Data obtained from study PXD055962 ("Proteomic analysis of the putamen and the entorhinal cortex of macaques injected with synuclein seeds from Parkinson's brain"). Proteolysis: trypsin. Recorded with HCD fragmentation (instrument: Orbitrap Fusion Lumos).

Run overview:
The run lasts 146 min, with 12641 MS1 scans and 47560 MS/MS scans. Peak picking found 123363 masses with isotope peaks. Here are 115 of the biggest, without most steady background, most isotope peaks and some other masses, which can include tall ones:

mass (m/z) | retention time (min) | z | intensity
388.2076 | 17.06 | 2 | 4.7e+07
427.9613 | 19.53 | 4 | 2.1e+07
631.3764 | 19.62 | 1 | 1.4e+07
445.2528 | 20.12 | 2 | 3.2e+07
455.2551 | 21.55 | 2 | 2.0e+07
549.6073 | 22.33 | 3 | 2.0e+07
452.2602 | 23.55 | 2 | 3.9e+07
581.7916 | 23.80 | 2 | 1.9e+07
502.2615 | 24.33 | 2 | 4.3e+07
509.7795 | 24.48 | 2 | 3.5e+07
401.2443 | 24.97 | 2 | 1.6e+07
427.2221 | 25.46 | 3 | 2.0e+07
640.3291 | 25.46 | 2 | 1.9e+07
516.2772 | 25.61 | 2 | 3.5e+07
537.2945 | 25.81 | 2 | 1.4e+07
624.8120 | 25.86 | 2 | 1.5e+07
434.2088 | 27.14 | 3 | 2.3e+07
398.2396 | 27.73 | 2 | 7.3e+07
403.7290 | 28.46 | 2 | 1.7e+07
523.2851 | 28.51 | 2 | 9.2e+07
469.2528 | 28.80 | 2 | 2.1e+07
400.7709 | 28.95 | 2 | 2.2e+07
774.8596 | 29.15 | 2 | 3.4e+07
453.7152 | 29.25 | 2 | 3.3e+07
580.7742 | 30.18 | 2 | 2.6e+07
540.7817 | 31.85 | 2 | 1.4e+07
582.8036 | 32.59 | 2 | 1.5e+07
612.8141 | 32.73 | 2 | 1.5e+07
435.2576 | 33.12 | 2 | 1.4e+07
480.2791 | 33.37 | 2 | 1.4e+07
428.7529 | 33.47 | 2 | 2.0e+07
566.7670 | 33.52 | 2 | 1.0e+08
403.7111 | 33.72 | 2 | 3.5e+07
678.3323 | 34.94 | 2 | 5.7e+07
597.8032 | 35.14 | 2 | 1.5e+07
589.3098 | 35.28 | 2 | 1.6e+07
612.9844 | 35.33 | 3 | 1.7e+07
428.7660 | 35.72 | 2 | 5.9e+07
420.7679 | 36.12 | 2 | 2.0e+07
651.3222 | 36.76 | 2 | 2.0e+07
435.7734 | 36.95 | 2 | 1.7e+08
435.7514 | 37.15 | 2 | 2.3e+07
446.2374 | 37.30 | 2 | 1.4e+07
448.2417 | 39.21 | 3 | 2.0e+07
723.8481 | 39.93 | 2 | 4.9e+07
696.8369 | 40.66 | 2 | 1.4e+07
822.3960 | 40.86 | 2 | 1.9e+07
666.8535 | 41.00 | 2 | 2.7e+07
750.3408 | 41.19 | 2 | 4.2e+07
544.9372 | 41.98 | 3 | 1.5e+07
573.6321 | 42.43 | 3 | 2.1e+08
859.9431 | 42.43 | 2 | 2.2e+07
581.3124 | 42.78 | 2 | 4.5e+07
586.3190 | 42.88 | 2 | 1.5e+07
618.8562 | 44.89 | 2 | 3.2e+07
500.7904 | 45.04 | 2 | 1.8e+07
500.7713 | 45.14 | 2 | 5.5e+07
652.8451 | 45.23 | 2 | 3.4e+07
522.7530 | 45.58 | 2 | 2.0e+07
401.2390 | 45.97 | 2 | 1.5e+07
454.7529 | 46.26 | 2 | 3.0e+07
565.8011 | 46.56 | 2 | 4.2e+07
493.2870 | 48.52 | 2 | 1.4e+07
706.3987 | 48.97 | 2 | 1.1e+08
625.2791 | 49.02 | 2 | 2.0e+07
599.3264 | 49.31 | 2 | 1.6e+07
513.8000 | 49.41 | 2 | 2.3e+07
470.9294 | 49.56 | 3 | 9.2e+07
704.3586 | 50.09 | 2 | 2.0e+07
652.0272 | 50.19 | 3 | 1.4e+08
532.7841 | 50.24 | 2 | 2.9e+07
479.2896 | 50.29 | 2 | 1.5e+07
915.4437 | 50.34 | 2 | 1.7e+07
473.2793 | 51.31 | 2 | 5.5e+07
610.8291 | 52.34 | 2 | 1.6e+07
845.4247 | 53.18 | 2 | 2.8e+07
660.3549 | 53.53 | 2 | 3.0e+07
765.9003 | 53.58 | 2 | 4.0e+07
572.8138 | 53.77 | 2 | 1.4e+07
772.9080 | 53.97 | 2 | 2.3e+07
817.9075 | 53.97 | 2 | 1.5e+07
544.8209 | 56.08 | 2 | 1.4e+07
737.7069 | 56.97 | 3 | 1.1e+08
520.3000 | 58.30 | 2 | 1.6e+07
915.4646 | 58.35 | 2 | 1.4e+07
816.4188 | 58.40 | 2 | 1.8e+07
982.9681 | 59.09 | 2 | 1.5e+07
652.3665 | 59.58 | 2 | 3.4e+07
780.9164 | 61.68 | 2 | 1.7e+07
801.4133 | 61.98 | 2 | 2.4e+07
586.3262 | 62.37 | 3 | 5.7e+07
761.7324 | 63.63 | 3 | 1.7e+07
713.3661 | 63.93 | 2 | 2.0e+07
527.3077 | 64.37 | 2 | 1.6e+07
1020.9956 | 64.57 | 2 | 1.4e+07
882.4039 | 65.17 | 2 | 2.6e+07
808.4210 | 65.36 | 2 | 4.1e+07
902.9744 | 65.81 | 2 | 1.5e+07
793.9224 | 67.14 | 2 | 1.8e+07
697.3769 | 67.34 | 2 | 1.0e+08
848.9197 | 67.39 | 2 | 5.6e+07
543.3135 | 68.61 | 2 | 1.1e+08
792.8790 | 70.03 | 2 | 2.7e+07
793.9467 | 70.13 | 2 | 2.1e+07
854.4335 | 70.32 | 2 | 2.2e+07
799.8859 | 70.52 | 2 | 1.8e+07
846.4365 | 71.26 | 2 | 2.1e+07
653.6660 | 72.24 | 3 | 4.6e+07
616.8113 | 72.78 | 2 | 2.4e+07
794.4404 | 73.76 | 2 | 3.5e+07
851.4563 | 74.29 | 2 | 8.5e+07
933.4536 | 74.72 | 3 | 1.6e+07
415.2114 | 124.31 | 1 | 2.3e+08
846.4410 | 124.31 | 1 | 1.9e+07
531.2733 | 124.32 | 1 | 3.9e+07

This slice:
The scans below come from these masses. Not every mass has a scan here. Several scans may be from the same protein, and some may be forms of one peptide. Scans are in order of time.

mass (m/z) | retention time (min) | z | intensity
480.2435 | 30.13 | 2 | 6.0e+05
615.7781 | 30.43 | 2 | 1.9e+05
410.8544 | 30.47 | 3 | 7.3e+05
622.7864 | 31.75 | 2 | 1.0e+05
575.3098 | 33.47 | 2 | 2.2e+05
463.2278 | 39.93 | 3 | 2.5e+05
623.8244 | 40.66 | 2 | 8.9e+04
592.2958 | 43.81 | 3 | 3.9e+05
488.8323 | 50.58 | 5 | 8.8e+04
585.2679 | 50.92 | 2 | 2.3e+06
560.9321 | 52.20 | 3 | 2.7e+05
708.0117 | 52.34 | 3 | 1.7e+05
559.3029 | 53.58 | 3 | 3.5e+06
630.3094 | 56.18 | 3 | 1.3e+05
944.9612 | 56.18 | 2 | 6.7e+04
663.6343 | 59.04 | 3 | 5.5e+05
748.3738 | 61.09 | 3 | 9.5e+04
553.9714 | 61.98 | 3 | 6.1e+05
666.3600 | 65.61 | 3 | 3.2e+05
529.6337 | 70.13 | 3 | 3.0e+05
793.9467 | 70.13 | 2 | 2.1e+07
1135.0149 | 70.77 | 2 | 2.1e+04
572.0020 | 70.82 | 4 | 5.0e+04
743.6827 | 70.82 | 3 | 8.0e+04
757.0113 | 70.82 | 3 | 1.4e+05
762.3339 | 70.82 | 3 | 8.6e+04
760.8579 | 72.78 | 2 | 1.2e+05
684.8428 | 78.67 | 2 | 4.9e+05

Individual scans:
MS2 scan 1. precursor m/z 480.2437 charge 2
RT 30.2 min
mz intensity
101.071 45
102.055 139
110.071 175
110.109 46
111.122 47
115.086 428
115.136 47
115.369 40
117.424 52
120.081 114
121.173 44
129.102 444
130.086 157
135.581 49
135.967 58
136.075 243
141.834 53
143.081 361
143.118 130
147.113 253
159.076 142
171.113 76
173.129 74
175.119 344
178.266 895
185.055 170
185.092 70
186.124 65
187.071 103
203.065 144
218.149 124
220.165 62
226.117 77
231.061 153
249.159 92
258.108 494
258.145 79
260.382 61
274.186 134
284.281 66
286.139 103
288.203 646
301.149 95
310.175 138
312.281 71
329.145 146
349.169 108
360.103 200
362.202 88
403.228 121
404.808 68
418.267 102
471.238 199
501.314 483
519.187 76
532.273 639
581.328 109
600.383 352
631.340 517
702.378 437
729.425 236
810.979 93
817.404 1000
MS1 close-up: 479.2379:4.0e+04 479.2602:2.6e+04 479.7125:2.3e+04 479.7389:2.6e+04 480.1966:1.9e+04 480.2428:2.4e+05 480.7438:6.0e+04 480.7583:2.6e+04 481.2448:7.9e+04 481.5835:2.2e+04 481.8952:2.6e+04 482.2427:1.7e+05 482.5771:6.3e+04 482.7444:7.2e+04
Fragment ions: 102.06 immonium E, 115.09 a2, 143.08 b2, 143.12 int. AV-CO, 159.08 int. AD-CO, 171.11 int. AV, 175.12 y1, 187.07 int. AD, 258.11 b3, 286.14 int. DAV, 288.20 y2, 301.15 a4, 329.15 b4, 403.23 y3, 471.24 p-H2O++, 532.27 y4, 631.34 y5, 702.38 y6, 817.40 y7
Ranking:
- AADAVEDLR (99%)
Source protein: Protein kinase C and casein kinase substrate in neurons 2 (PACSIN2, A0A096NKG3, Papio anubis)

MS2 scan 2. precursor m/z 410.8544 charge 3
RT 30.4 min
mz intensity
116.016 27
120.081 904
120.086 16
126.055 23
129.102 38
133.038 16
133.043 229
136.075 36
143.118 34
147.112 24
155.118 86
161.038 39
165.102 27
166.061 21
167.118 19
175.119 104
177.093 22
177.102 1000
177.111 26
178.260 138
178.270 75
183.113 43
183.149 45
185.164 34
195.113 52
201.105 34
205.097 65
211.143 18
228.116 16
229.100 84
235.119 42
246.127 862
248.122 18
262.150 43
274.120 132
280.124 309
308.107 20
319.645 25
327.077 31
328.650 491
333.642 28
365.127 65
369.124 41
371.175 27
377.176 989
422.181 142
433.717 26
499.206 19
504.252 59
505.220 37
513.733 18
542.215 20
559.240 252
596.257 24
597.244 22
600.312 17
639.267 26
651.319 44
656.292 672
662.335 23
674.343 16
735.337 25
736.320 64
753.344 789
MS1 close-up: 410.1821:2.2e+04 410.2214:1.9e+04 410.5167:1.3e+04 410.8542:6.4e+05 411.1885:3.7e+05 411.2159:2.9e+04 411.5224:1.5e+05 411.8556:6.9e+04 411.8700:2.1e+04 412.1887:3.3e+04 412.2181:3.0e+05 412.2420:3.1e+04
Fragment ions: 120.08 immonium F, 133.04 immonium C(cam), 167.12 int. PP-CO, 175.12 y1, 177.10 a2, 183.15 int. LP-CO, 195.11 int. PP, 205.10 b2, 211.14 int. LP, 235.12 int. PH, 246.13 int. C[+57.0215]L-CO, 262.15 y2, 274.12 int. C[+57.0215]L, 280.12 y4++, 308.11 int. FC[+57.0215], 319.65 y5-H2O++, 328.65 y5++, 365.13 b3, 371.18 int. C[+57.0215]LP, 377.18 y6++, 422.18 y3, 433.72 y7++, 505.22 y8-NH3++, 513.73 y8++, 542.22 y4-NH3, 559.24 y4, 639.27 y5-NH3, 656.29 y5, 735.34 y6-H2O, 736.32 y6-NH3, 753.34 y6
Ranking:
- GFC[+57.0215]LPPHC[+57.0215]SR (99%)
Source protein: Creatine kinase B-type (CKB, A0A096NJY5, Papio anubis)

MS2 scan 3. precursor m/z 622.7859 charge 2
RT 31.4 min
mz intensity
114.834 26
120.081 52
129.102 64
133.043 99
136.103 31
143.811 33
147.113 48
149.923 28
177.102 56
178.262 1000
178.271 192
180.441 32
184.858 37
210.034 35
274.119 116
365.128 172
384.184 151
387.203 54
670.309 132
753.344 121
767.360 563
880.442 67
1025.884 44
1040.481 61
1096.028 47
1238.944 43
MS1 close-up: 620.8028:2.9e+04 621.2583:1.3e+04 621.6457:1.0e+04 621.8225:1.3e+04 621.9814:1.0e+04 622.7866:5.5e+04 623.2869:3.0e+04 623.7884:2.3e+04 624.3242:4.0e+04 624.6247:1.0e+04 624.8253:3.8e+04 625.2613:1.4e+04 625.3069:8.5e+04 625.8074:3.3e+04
Fragment ions: 120.08 immonium F, 133.04 immonium C(cam), 177.10 a2, 365.13 b3, 384.18 y6++, 670.31 y5, 767.36 y6, 880.44 y7, 1040.48 y8
Ranking:
- GFC[+57.0215]LPPHC[+57.0215]SR[+14.0157] (35%)
Source protein: Creatine kinase B-type (CKB, A0A096NJY5, Papio anubis), if the peptide is right

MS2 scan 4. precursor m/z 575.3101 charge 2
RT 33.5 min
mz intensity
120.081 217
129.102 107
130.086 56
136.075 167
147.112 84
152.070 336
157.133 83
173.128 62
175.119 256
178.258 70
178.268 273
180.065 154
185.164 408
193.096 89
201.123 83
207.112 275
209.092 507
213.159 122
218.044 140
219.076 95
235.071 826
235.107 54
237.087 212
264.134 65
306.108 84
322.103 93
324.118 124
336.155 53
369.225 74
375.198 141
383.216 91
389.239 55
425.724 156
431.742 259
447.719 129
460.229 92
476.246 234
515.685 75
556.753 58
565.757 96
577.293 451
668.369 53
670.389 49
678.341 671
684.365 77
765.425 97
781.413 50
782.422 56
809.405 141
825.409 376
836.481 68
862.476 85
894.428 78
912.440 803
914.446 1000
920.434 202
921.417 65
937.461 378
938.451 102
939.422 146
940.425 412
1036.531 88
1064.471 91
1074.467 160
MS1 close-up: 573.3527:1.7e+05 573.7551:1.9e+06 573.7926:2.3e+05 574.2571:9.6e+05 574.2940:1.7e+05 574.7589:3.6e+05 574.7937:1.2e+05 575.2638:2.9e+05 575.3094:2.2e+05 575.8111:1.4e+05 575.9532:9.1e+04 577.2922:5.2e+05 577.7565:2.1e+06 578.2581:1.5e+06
Fragment ions: 129.10 y1-H2O, 130.09 y1-NH3, 136.08 immonium Y, 147.11 y1, 185.16 a2, 213.16 b2, 389.24 y3, 460.23 y7-H2O++, 809.41 y6, 920.43 y7-NH3, 937.46 y7, 1036.53 y8
Ranking:
- IVQEYQLEK (90%)
Source protein: NADH dehydrogenase [ubiquinone] 1 alpha subcomplex assembly factor 4 (NDUFAF4, A0A8I5N6Z9, Papio anubis)

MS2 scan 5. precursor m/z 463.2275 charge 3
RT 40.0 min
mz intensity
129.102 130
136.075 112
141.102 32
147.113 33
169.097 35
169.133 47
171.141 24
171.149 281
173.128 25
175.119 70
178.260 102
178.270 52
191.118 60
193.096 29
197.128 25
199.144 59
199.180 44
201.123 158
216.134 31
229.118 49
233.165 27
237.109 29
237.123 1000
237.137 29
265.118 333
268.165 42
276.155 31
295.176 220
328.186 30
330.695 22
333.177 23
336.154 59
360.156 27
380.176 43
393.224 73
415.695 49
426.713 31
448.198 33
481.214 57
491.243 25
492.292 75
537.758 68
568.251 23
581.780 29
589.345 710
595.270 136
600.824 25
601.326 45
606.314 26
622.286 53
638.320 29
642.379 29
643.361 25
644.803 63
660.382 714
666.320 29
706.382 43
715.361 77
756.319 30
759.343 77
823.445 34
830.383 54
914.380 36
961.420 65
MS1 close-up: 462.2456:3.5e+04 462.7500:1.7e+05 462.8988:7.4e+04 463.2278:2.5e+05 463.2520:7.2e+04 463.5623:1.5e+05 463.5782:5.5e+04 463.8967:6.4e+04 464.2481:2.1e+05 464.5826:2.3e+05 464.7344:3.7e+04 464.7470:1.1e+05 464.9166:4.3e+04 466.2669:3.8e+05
Fragment ions: 171.15 a2, 199.14 b2, 237.12 y4-H2O++, 328.19 int. VDL, 333.18 y2, 360.16 int. DLM, 380.18 y6++, 415.70 y7++, 481.21 y8++, 491.24 y4, 537.76 y9++, 595.27 y10++, 622.29 y5, 644.80 y11++, 759.34 y6, 830.38 y7, 961.42 y8
Ranking:
- VVDLMAHMASK[+57.0215]E (65%)
- VVDLMAHMASKE[+57.0215] (5%)
Same sequence; the site is what is uncertain.
Source protein: Glyceraldehyde-3-phosphate dehydrogenase (A0A096NGN6, Papio anubis), if the peptide is right

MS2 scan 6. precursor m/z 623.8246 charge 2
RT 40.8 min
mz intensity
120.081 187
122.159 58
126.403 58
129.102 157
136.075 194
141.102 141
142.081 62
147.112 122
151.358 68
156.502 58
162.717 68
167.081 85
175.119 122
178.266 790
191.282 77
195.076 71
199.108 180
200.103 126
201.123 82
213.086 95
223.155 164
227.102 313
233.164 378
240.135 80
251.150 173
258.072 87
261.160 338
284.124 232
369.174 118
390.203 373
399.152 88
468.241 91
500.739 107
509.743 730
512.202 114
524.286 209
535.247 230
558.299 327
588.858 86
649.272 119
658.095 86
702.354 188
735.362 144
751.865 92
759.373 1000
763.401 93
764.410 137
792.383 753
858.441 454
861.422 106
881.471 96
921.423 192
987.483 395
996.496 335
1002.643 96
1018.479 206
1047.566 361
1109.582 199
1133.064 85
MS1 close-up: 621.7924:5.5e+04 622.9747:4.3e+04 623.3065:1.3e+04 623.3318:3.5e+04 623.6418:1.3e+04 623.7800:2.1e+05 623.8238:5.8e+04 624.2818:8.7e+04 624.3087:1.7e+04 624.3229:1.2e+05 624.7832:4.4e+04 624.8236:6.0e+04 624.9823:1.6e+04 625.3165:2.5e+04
Fragment ions: 129.10 y1-H2O, 136.08 immonium Y, 147.11 y1, 223.16 a2, 251.15 b2, 390.20 b7++, 468.24 y4, 881.47 y8, 996.50 y9, 1109.58 y10
Ranking:
- HLDLSNVTGYK (90%)
Source protein: Protein kinase C and casein kinase substrate in neurons 2 (PACSIN2, A0A096NKG3, Papio anubis)

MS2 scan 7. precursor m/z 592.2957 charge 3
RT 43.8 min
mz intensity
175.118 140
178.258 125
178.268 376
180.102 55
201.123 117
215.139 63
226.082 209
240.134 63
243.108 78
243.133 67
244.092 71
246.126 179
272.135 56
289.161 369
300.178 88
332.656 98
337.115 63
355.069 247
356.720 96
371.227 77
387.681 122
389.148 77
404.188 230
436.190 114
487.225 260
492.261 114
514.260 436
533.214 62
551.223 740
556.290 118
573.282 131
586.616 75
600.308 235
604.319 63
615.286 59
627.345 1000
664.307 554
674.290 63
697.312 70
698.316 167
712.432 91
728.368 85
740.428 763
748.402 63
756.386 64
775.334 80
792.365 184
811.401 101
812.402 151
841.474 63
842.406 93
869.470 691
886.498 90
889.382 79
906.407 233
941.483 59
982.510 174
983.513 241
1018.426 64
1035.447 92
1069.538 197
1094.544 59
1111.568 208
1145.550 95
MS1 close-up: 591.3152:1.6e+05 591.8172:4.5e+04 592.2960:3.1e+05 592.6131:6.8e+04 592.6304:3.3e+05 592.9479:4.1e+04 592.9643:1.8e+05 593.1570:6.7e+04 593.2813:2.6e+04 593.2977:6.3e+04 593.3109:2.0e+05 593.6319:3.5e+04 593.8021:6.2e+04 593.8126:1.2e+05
Fragment ions: 175.12 y1, 215.14 int. LE-CO, 226.08 int. EN-H2O, 243.11 int. NQ, 243.13 int. LE, 244.09 int. EN, 272.14 y2-NH3, 289.16 y2, 332.66 y5++, 387.68 y6-H2O++, 404.19 y3, 487.23 y4-CH4SO, 492.26 b8++, 514.26 b4, 533.21 y4-H2O, 551.22 y4, 556.29 b9++, 586.62 p-NH3+++, 600.31 y5-CH4SO, 604.32 b10-NH3++, 627.35 b5, 664.31 y5, 712.43 a6, 728.37 y6-CH4SO, 740.43 b6, 775.33 y6-NH3, 792.37 y6, 841.47 a7, 842.41 y7-CH4SO, 869.47 b7, 889.38 y7-NH3, 906.41 y7, 983.51 b8, 1018.43 y8-NH3, 1035.45 y8, 1094.54 b9-NH3, 1111.57 b9
Ranking:
- IREDILENQLM[+15.9949]DNR (99%)
Source protein: a variant or close relative of Glutathione S-transferase (GSTM2, A0A2I3LHQ0, Papio anubis)

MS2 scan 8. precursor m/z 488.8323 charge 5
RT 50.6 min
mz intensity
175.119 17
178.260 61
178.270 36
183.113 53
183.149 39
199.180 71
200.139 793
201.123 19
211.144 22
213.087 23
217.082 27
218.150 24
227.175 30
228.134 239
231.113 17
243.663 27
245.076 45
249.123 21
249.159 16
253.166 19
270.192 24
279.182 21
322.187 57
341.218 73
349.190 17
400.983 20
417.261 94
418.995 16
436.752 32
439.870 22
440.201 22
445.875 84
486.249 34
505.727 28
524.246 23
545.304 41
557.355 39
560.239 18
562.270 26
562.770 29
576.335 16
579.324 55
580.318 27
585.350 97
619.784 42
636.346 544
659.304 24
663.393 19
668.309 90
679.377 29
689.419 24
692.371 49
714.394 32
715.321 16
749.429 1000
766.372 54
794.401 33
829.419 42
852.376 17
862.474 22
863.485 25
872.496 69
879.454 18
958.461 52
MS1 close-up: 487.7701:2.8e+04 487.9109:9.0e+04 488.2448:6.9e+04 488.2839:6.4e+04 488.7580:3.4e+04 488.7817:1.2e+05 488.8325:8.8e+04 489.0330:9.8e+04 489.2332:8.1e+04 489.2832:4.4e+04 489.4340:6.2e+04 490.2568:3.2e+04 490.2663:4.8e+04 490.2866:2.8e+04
Fragment ions: 200.14 y2-H2O, 201.12 y2-NH3, 218.15 y2, 253.17 b2-NH3, 270.19 b2, 349.19 y3, 417.26 b3, 445.88 y12+++, 486.25 y4, 505.73 y9++, 557.36 a5, 562.27 y10++, 562.77 y10++ iso1, 585.35 b5, 619.78 y11++, 659.30 b11++, 668.31 y12++, 714.39 b6, 715.32 y6, 829.42 b7, 852.38 y7, 958.46 b8
Ranking:
- LRFPAEDEFPDLSAHNN[+0.9840]HMAK (50%)
- LRFPAEDEFPDLSAHN[+0.9840]NHMAK (45%)
Same sequence; the site is what is uncertain.
Source protein: Creatine kinase B-type (CKB, A0A096NJY5, Papio anubis)

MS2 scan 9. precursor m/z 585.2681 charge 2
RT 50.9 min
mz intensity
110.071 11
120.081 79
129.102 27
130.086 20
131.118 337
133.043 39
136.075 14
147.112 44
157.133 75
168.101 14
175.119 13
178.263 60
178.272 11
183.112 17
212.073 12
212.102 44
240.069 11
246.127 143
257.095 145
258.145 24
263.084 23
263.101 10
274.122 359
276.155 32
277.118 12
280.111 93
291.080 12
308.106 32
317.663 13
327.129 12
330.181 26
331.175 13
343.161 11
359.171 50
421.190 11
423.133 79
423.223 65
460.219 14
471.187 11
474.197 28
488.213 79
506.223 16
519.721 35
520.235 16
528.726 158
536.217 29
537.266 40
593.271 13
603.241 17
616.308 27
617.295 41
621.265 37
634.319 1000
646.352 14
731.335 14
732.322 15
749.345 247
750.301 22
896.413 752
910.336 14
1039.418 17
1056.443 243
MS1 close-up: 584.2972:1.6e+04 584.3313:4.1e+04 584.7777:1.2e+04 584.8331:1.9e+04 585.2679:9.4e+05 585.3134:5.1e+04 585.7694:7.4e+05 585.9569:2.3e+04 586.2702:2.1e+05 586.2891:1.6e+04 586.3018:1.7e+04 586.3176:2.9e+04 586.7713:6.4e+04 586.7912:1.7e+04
Fragment ions: 120.08 immonium F, 129.10 y1-H2O, 130.09 y1-NH3, 133.04 immonium C(cam), 147.11 y1, 212.10 int. PN, 246.13 a2, 258.15 y2-H2O, 263.10 int. FD, 274.12 b2, 276.16 y2, 277.12 int. FE, 280.11 int. C[+57.0215]F-CO, 308.11 int. C[+57.0215]F, 317.66 y5++, 327.13 int. DPN, 359.17 int. PNF, 421.19 b3, 423.13 int. C[+57.0215]FD, 423.22 y3, 474.20 int. FDPN, 488.21 int. PNFE, 519.72 y8-H2O++, 520.24 y4-NH3, 528.73 y8++, 536.22 b4, 537.27 y4, 616.31 y5-H2O, 617.30 y5-NH3, 634.32 y5, 731.34 y6-H2O, 732.32 y6-NH3, 749.35 y6, 896.41 y7, 1039.42 y8-NH3, 1056.44 y8
Ranking:
- LC[+57.0215]FDPNFEK (99%)
Source protein: Glutathione S-transferase (GSTM2, A0A2I3LHQ0, Papio anubis)

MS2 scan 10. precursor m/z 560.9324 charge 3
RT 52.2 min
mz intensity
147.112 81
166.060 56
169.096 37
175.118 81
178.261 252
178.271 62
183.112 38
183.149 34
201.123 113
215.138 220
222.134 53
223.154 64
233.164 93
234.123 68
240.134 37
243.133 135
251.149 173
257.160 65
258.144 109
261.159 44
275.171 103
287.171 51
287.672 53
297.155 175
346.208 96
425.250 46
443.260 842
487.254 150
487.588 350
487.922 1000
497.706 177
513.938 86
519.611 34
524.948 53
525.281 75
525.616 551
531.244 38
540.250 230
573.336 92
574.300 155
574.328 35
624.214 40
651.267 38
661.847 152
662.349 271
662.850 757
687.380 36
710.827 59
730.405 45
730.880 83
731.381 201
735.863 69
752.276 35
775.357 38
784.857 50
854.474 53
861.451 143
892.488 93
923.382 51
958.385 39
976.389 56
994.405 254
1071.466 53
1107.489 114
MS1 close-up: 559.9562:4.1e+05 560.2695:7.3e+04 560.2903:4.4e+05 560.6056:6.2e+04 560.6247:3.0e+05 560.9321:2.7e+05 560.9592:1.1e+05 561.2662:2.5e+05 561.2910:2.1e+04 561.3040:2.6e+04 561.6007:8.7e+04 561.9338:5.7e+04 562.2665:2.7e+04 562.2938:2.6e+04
Fragment ions: 147.11 y1, 222.13 y4++, 257.16 y2-H2O, 258.14 y2-NH3, 275.17 y2, 297.16 int. PAQ, 346.21 y3, 425.25 y4-H2O, 443.26 y4, 574.30 y5, 651.27 b6, 687.38 y6, 976.39 b9-H2O, 994.41 b9, 1107.49 b10
Ranking:
- LEQGQAIDDLMPAQK plus an aluminium ion in place of three protons (+23.958 Da), site not determined (90%)
Source protein: Creatine kinase B-type (CKB, A0A096NJY5, Papio anubis)

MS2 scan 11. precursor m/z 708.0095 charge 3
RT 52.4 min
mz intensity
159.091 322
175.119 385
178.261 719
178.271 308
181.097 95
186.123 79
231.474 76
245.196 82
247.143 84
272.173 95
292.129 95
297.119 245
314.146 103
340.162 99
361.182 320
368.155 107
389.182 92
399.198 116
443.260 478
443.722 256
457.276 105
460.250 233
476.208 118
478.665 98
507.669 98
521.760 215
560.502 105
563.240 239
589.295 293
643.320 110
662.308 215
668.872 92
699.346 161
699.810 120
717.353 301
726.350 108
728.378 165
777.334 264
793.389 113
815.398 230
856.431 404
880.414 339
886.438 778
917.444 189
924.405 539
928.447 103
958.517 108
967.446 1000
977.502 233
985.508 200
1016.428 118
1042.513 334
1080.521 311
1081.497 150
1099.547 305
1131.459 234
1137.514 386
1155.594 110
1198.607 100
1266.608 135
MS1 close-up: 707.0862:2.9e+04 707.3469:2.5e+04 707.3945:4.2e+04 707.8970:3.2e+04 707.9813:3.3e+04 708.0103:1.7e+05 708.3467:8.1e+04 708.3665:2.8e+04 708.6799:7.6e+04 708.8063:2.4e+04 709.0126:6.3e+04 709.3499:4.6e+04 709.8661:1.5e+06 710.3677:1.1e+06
Fragment ions: 175.12 y1, 181.10 y3++, 361.18 y3, 399.20 b9-H2O++, 443.72 b10++, 476.21 y4, 521.76 b12++, 563.24 y5, 643.32 b7, 662.31 y6, 726.35 b8-H2O, 777.33 y7, 815.40 b9, 886.44 b10, 924.41 y8, 985.51 b11, 1099.55 b13, 1137.51 y11, 1198.61 b14
Ranking:
- RGTGGVDTAAVGGVFDVSN[+0.9840]ADR (99%)
Source protein: Creatine kinase B-type (CKB, A0A096NJY5, Papio anubis)

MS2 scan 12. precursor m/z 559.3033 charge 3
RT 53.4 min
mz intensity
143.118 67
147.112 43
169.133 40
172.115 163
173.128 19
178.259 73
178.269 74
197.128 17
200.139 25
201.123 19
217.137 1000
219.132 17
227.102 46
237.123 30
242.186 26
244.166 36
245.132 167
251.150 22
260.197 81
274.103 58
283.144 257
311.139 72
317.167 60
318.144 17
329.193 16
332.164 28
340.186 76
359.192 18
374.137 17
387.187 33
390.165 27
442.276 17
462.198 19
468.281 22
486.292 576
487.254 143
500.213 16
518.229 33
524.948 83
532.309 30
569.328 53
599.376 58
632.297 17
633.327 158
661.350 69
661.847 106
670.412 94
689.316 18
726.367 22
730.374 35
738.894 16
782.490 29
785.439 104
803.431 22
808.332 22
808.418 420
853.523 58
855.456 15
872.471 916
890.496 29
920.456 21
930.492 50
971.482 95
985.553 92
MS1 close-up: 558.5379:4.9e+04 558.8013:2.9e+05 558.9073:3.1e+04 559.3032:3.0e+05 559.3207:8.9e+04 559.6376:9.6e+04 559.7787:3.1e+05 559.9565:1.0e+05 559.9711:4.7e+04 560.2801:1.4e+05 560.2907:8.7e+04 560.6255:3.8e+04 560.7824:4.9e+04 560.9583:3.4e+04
Fragment ions: 147.11 y1, 242.19 b2, 260.20 y2, 317.17 y5++, 468.28 b4, 569.33 y5-CH4SO, 633.33 y5, 803.43 y7, 855.46 b7-H2O, 930.49 b8
Ranking:
- LKPEYLEGLPEM[+15.9949]LK (90%)
Source protein: a variant or close relative of Glutathione S-transferase (GSTM2, A0A2I3LHQ0, Papio anubis)
Likely co-fragmented peptide: MISDAIPELK, charge 2, m/z 558.80; its peaks: 245.13 b2, 332.16 b3, 486.29 y4, 518.23 b5, 599.38 y5, 670.41 y6, 785.44 y7, 872.47 y8, 985.55 y9

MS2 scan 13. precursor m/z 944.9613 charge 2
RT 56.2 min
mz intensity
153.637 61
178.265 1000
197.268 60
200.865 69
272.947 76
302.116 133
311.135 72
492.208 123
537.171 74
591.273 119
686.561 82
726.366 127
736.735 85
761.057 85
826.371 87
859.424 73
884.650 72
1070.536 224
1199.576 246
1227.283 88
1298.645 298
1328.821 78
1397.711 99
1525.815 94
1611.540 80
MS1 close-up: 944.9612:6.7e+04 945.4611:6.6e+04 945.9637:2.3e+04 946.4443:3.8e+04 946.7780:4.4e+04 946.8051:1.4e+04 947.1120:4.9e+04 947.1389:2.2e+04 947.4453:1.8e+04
Fragment ions: 311.14 b4-H2O, 492.21 b5, 591.27 b6, 726.37 y6, 1070.54 y10, 1199.58 y11, 1298.65 y12, 1397.71 y13
Ranking:
- AGAEYVVESTGVFTTTEK (90%)
Source protein: Glyceraldehyde-3-phosphate dehydrogenase (A0A096NGN6, Papio anubis)

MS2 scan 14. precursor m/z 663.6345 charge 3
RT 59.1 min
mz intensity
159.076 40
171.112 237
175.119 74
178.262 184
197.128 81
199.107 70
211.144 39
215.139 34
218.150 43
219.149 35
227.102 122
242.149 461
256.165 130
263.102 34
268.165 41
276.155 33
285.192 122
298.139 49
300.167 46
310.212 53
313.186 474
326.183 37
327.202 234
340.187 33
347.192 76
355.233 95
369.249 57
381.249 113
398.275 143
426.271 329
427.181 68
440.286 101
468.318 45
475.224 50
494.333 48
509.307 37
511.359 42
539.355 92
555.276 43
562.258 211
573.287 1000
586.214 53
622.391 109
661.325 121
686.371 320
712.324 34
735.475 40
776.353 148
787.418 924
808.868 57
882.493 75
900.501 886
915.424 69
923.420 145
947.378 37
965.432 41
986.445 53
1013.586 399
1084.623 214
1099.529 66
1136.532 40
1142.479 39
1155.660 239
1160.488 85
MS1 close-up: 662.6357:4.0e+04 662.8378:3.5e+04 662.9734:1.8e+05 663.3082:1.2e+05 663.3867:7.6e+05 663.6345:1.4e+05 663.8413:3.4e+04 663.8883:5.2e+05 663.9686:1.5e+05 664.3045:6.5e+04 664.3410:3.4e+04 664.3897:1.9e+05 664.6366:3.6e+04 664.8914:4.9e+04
Fragment ions: 159.08 b2, 175.12 y1, 475.22 y4, 562.26 y5, 661.33 y6, 712.32 b9-H2O, 947.38 y8, 1142.48 y11-H2O, 1160.49 y11
Ranking:
- GTGGVDTAAVGGVFDVSNADR, carrying an aluminium ion in place of three protons (+23.958 Da) at an undetermined site (40%)
Source protein: Creatine kinase B-type (CKB, A0A096NJY5, Papio anubis), if the peptide is right

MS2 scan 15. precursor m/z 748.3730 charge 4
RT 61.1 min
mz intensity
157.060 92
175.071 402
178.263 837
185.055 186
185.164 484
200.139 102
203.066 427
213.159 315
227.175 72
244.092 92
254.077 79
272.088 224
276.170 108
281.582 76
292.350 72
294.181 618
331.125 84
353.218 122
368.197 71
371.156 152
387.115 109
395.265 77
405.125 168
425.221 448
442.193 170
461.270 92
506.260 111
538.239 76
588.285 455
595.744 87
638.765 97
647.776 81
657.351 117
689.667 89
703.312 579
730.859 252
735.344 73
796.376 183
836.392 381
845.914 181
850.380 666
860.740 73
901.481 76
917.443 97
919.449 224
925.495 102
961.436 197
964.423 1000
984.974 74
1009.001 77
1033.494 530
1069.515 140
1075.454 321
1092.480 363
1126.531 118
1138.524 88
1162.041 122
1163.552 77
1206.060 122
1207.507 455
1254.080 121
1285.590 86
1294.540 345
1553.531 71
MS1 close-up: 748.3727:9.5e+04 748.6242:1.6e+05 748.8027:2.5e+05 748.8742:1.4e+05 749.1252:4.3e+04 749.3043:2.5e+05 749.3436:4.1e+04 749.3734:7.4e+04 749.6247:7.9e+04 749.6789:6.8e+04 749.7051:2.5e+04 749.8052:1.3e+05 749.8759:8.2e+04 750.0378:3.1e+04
Fragment ions: 185.16 a2, 213.16 b2, 371.16 int. PSAD, 395.27 b4-H2O, 442.19 int. PSADA, 461.27 y4, 730.86 y12++, 796.38 y13++, 836.39 y22+++, 845.91 y14++, 919.45 y15++, 925.50 b10, 984.97 y16++, 1033.49 y17++, 1126.53 y19++, 1162.04 y20++, 1254.08 y22++
Ranking:
- VIISAPSADAPMFVMGVNHEK[+57.0215]YDNSLK (15%)
- VIISAPSADAPMFVMGVNH[+57.0215]EKYDNSLK (15%)
Same sequence; the site is what is uncertain.
Source protein: Glyceraldehyde-3-phosphate dehydrogenase (A0A096NGN6, Papio anubis), if the peptide is right

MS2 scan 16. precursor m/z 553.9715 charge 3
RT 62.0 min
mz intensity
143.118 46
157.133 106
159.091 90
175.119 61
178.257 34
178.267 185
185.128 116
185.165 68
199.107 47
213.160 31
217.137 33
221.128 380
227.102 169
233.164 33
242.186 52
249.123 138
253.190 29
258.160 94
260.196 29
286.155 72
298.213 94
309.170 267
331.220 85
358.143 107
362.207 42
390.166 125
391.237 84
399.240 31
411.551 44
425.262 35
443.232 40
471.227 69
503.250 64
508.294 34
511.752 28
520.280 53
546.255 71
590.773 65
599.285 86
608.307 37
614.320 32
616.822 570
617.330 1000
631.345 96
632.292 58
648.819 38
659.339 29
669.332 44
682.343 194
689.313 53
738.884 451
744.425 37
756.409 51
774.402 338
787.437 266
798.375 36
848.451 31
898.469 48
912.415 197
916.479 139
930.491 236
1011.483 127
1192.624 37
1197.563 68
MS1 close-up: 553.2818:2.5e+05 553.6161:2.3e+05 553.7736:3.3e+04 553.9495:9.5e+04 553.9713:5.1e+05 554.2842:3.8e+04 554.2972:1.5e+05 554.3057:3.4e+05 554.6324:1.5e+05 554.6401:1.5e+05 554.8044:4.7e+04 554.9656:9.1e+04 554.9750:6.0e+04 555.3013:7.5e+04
Against scan 12, the neutral mass is about 16.00 Da lighter. Recurring here: that scan's b2, b8 and y2. Moved by the same mass, divided by the ion's charge: scan 12's y5 to 617.33, y5++ to 309.17, y7 to 787.44.
Fragment ions: 242.19 b2, 260.20 y2, 309.17 y5++, 358.14 int. PEM, 390.17 int. PEY, 391.24 y3, 471.23 int. LPEM, 503.25 y4-NH3, 520.28 y4, 614.32 b5-NH3, 617.33 y5, 631.35 b5, 632.29 int. PEYLE, 689.31 int. PEYLEG, 744.43 b6, 787.44 y7, 898.47 y8-H2O, 916.48 y8, 930.49 b8, 1192.62 y10
Ranking:
- LKPEYLEGLPEMLK (99%)
Source protein: a variant or close relative of Glutathione S-transferase (GSTM2, A0A2I3LHQ0, Papio anubis)
Likely co-fragmented peptide: TFLVWVNEEDHLR, charge 3, m/z 553.28; its peaks: 175.12 y1, 249.12 b2, 362.21 b3, 425.26 y3, 669.33 y5, 798.38 y6, 912.42 y7, 1011.48 y8, 1197.56 y9

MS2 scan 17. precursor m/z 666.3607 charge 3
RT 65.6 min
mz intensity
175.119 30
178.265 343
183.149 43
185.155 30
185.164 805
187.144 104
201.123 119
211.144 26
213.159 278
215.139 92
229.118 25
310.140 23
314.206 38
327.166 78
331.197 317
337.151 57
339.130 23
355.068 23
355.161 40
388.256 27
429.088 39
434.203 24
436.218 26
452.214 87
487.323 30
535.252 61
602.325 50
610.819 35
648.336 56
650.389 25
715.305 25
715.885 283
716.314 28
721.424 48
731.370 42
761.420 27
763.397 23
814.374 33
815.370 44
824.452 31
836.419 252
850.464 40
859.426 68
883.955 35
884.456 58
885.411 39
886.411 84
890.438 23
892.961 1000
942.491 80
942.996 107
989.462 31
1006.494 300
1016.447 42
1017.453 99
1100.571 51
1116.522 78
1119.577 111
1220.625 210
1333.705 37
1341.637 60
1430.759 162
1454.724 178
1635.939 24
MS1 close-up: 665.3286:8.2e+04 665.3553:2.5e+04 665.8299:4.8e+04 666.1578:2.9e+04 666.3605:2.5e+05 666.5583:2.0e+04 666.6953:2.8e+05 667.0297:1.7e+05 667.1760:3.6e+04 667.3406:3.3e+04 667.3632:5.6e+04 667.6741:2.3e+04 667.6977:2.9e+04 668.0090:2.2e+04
Fragment ions: 183.15 int. PI-CO, 185.16 a2, 187.14 int. IT-CO, 211.14 int. PI, 213.16 b2, 215.14 int. IT, 331.20 y3, 339.13 int. N[-17.0265]GSP, 355.16 int. IN[-17.0265]GS, 602.33 y5, 610.82 y10++, 715.89 y12++, 731.37 y6, 836.42 y15++, 859.43 y7, 883.96 y16-H2O++, 884.46 y16-NH3++, 892.96 y16++, 942.49 y17++, 943.00 y17++ iso1, 989.46 y8-NH3, 1006.49 y8, 1119.58 y9, 1220.63 y10, 1333.71 y11, 1430.76 y12
Ranking:
- LVIN[-17.0265]GSPITIFQERDPSK (70%)
Source protein: Glyceraldehyde-3-phosphate dehydrogenase (A0A096NGN6, Papio anubis), if the peptide is right

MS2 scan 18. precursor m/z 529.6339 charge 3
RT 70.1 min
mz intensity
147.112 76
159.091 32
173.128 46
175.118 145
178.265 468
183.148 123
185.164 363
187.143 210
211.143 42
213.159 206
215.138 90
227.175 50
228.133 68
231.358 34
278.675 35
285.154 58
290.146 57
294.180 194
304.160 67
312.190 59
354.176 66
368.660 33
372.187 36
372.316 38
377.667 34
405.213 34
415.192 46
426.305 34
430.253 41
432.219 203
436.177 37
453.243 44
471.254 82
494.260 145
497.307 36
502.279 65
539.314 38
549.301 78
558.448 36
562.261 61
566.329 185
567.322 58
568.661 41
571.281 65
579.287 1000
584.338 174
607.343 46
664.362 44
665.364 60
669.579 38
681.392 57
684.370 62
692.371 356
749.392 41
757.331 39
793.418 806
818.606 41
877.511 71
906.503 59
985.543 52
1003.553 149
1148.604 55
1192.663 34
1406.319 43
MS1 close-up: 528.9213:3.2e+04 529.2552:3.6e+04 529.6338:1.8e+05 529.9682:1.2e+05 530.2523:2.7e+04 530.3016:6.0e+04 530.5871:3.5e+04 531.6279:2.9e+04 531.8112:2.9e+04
Fragment ions: 175.12 y1, 183.15 int. PI-CO, 185.16 a2, 187.14 int. IT-CO, 211.14 int. PI, 213.16 b2, 215.14 int. IT, 228.13 int. IN, 285.15 int. ING, 290.15 y4++, 294.18 int. PIT-H2O, 304.16 y2, 312.19 int. PIT, 372.19 int. INGS, 415.19 y3-NH3, 432.22 y3, 497.31 b5, 502.28 y8++, 562.26 y4-NH3, 566.33 b6-H2O, 579.29 y4, 584.34 b6, 664.36 b7-NH3, 681.39 b7, 692.37 y5, 793.42 y6, 877.51 b9-H2O, 906.50 y7, 985.54 y8-H2O, 1003.55 y8
Ranking:
- LVINGSPITIFQER (99%)
Source protein: Glyceraldehyde-3-phosphate dehydrogenase (A0A096NGN6, Papio anubis)

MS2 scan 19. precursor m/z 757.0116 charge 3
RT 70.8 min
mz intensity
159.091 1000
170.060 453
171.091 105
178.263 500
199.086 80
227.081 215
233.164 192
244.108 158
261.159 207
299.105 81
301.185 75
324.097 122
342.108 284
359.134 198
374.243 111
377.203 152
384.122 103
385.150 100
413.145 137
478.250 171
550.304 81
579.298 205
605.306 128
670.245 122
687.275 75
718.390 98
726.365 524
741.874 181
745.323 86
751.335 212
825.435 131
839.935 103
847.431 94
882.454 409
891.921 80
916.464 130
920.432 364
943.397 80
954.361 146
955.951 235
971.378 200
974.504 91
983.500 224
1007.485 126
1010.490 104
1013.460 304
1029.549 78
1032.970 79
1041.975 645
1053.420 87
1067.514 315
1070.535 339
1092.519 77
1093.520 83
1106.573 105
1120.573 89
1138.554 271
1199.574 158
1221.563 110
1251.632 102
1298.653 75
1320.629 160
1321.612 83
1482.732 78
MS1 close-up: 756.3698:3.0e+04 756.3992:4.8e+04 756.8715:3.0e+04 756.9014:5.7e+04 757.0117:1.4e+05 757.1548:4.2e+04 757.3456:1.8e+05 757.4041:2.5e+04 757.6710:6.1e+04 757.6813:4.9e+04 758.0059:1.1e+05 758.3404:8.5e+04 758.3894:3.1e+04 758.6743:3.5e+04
Against scan 13, the neutral mass is about 380.10 Da heavier. Recurring here: scan 13's y6, y10, y11 and y12. Moved by the same mass: that scan's b6 to 971.38 (b9 here).
Fragment ions: 159.09 immonium W, 244.11 b2, 359.13 b3, 377.20 y3, 478.25 y4, 579.30 y5, 726.37 y6, 751.34 p-NH3+++, 825.44 y7, 882.45 y8, 891.92 y16++, 920.43 y17++, 955.95 y18++, 971.38 b9, 983.50 y9, 1013.46 y19++, 1032.97 y20-H2O++, 1041.98 y20++, 1070.54 y10, 1199.57 y11, 1298.65 y12
Ranking:
- WGDAGAEYVVESTGVFTTTEK with a sodium ion in place of a proton (+21.982 Da) (unlocalised) (90%)
Source protein: Glyceraldehyde-3-phosphate dehydrogenase (A0A096NGN6, Papio anubis)

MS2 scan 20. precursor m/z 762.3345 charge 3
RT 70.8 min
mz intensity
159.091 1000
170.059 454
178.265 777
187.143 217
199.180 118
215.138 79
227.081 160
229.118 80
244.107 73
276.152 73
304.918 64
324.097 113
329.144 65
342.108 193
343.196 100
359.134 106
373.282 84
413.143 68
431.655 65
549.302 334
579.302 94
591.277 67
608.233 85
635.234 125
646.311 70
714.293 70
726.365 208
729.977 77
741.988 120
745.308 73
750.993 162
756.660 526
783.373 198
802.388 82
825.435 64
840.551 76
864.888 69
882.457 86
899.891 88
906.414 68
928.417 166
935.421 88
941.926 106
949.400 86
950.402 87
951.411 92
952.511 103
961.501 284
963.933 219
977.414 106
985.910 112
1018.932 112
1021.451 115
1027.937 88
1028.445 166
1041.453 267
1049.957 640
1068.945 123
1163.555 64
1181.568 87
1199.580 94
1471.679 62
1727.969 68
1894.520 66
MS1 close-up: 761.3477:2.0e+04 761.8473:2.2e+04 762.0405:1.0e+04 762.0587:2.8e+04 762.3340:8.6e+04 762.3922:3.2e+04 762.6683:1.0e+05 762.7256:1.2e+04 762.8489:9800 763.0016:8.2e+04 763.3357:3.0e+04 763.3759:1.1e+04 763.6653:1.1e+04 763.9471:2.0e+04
Relative to scan 19, the neutral mass is about 15.97 Da heavier. Shared peaks include scan 19's b2, b3, y5, y6, y7, y8 and y11. Shifted by that mass, divided by the ion's charge: that scan's y16++ to 899.89, y17++ to 928.42, y18++ to 963.93, y19++ to 1021.45, y20++ to 1049.96.
Fragment ions: 159.09 immonium W, 244.11 b2, 276.15 y2, 359.13 b3, 579.30 y5, 591.28 y11-H2O++, 726.37 y6, 756.66 p-NH3+++, 825.44 y7, 882.46 y8, 899.89 y16++, 928.42 y17++, 963.93 y18++, 1021.45 y19++, 1041.45 y20-NH3++, 1049.96 y20++, 1181.57 y11-H2O, 1199.58 y11
Ranking:
- WGDAGAEYVVESTGVFTTTEK + a calcium ion in place of two protons (+37.947 Da) (site open) (90%)
Source protein: Glyceraldehyde-3-phosphate dehydrogenase (A0A096NGN6, Papio anubis)

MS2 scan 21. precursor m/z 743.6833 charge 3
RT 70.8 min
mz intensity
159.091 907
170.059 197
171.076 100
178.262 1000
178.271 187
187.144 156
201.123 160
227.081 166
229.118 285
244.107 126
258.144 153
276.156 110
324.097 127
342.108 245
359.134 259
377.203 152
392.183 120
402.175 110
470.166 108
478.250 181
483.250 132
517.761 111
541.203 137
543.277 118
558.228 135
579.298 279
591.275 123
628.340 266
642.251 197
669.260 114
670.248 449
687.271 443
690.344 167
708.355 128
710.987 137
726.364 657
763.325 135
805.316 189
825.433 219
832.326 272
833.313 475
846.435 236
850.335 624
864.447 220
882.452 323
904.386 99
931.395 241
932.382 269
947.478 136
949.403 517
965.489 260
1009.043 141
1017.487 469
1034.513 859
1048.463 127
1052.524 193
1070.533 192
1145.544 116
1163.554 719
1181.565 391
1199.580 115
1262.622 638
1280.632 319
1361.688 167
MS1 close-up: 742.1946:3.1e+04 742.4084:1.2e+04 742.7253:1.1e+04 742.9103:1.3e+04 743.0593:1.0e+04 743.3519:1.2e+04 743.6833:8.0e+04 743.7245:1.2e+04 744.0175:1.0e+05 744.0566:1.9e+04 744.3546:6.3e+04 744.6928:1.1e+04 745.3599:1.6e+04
Compared with scan 19, this peptide measures about 39.98 Da lighter. Shared peaks include scan 19's b2, b3, y3, y4, y5, y6, y7 and y8.
Fragment ions: 159.09 immonium W, 171.08 int. ST[-18.0106], 201.12 int. VE-CO, 229.12 int. VE, 244.11 b2, 258.14 y2-H2O, 276.16 y2, 359.13 b3, 377.20 y3, 392.18 int. EYV, 478.25 y4, 483.25 y9++, 517.76 y10-H2O++, 558.23 b6, 579.30 y5, 669.26 b7-H2O, 687.27 b7, 708.36 y6-H2O, 726.36 y6, 825.43 y7, 832.33 b8-H2O, 850.34 b8, 864.45 y8-H2O, 882.45 y8, 931.40 b9-H2O, 947.48 y9-H2O, 949.40 b9, 965.49 y9, 1034.51 y10-H2O, 1048.46 b10, 1052.52 y10, 1163.55 y11-H2O, 1181.57 y11, 1262.62 y12-H2O, 1280.63 y12, 1361.69 y13-H2O
Ranking:
- WGDAGAEYVVEST[-18.0106]GVFTTTEK (85%)
Source protein: Glyceraldehyde-3-phosphate dehydrogenase (A0A096NGN6, Papio anubis)

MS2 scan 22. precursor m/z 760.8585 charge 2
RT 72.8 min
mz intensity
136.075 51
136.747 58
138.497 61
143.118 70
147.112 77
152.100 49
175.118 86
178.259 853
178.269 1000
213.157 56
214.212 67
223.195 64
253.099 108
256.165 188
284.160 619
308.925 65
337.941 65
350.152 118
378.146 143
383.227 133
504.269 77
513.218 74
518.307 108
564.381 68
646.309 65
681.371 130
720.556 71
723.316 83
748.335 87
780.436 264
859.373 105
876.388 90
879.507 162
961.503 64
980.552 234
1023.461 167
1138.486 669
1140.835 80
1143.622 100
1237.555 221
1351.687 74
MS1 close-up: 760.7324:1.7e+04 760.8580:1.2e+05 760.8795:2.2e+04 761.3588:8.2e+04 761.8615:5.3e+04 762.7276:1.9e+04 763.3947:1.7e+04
Fragment ions: 147.11 y1, 256.17 a3, 284.16 b3, 383.23 b4, 504.27 y4, 748.34 y6, 859.37 y7-NH3, 876.39 y7, 1023.46 y8, 1138.49 y9, 1237.56 y10
Ranking:
- [+42.0106]-AGLVDFQDEEEVK (99%)
Source protein: Cytochrome c oxidase assembly factor 7 (COA7, A0A2I3LQR1, Papio anubis)

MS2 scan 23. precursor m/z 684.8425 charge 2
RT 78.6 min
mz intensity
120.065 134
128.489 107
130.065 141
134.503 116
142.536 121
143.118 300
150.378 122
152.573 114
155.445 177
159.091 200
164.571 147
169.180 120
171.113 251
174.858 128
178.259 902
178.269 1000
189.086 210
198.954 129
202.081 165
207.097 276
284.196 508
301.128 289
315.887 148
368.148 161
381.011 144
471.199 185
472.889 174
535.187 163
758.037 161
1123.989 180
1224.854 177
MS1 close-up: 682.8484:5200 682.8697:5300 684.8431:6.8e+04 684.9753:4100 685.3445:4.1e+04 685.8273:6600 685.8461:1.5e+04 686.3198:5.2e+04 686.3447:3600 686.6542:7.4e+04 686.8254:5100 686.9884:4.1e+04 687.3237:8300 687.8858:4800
Fragment ions: 120.07 y1, 143.12 a2, 159.09 immonium W, 171.11 b2, 189.09 y2-H2O, 207.10 y2, 284.20 b3
Ranking:
- GLLFGTTATWNST (90%)
Source protein: Glutathione S-transferase (GSTM2, A0A2I3LHQ0, Papio anubis)

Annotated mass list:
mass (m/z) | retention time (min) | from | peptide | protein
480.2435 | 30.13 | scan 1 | AADAVEDLR | PACSIN2
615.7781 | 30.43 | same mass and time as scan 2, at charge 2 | GFC[+57.0215]LPPHC[+57.0215]SR | CKB
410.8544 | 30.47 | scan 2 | GFC[+57.0215]LPPHC[+57.0215]SR | CKB
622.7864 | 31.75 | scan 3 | GFC[+57.0215]LPPHC[+57.0215]SR[+14.0157] (only a guess) | CKB, if the peptide is right
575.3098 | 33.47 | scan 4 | IVQEYQLEK | NDUFAF4
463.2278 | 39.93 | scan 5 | VVDLMAHMASK[+57.0215]E (uncertain) | Glyceraldehyde-3-phosphate dehydrogenase (A0A096NGN6), if the peptide is right
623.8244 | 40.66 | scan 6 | HLDLSNVTGYK | PACSIN2
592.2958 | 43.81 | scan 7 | IREDILENQLM[+15.9949]DNR | a variant or close relative of GSTM2
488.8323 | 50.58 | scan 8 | LRFPAEDEFPDLSAHNN[+0.9840]HMAK (site uncertain) | CKB
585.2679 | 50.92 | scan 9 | LC[+57.0215]FDPNFEK | GSTM2
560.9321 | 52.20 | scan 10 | LEQGQAIDDLMPAQK + an aluminium ion in place of three protons (+23.958 Da) (site open) | CKB
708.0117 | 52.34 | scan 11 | RGTGGVDTAAVGGVFDVSN[+0.9840]ADR | CKB
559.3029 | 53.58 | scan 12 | LKPEYLEGLPEM[+15.9949]LK | a variant or close relative of GSTM2
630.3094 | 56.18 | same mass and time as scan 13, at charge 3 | AGAEYVVESTGVFTTTEK | Glyceraldehyde-3-phosphate dehydrogenase (A0A096NGN6)
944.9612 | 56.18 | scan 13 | AGAEYVVESTGVFTTTEK | Glyceraldehyde-3-phosphate dehydrogenase (A0A096NGN6)
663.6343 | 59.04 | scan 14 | GTGGVDTAAVGGVFDVSNADR with an aluminium ion in place of three protons (+23.958 Da) (unlocalised) (only a guess) | CKB, if the peptide is right
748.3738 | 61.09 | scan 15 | VIISAPSADAPMFVMGVNHEK[+57.0215]YDNSLK (only a guess) | Glyceraldehyde-3-phosphate dehydrogenase (A0A096NGN6), if the peptide is right
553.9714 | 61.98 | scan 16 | LKPEYLEGLPEMLK | a variant or close relative of GSTM2
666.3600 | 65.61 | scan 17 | LVIN[-17.0265]GSPITIFQERDPSK (uncertain) | Glyceraldehyde-3-phosphate dehydrogenase (A0A096NGN6), if the peptide is right
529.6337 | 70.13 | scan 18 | LVINGSPITIFQER | Glyceraldehyde-3-phosphate dehydrogenase (A0A096NGN6)
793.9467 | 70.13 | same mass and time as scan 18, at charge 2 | LVINGSPITIFQER | Glyceraldehyde-3-phosphate dehydrogenase (A0A096NGN6)
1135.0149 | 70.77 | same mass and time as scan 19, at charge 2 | WGDAGAEYVVESTGVFTTTEK with a sodium ion in place of a proton (+21.982 Da); the site is not settled | Glyceraldehyde-3-phosphate dehydrogenase (A0A096NGN6)
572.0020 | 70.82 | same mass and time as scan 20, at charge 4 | WGDAGAEYVVESTGVFTTTEK + a calcium ion in place of two protons (+37.947 Da) (site open) | Glyceraldehyde-3-phosphate dehydrogenase (A0A096NGN6)
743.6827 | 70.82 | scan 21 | WGDAGAEYVVEST[-18.0106]GVFTTTEK | Glyceraldehyde-3-phosphate dehydrogenase (A0A096NGN6)
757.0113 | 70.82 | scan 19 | WGDAGAEYVVESTGVFTTTEK with a sodium ion in place of a proton (+21.982 Da); the site is not settled | Glyceraldehyde-3-phosphate dehydrogenase (A0A096NGN6)
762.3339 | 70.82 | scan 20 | WGDAGAEYVVESTGVFTTTEK and a calcium ion in place of two protons (+37.947 Da), position not fixed by the fragments | Glyceraldehyde-3-phosphate dehydrogenase (A0A096NGN6)
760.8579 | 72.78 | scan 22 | [+42.0106]-AGLVDFQDEEEVK | COA7
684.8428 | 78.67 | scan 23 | GLLFGTTATWNST | GSTM2

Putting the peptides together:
- Scans 1 and 6: 2 peptides of Protein kinase C and casein kinase substrate in neurons 2 (PACSIN2, A0A096NKG3, Papio anubis). These scans cover residues 254-264 and 276-284 of its 486 residues.
- Scans 2, 8, 10 and 11: 4 peptides of Creatine kinase B-type (CKB, A0A096NJY5, Papio anubis). These scans cover residues 24-44, 151-160, 332-353 and 379-393 of its 393 residues. Scans 3 and 14 may belong here too.
- Scans 7, 9, 12, 16 and 23: 4 peptides of Glutathione S-transferase (GSTM2, A0A2I3LHQ0, Papio anubis) or of its close relatives.
- Scans 13, 18, 19, 20 and 21: 3 peptides of Glyceraldehyde-3-phosphate dehydrogenase (A0A096NGN6, Papio anubis). These scans cover residues 67-80 and 87-107 of its 335 residues. Scans 5, 15 and 17 may belong here too.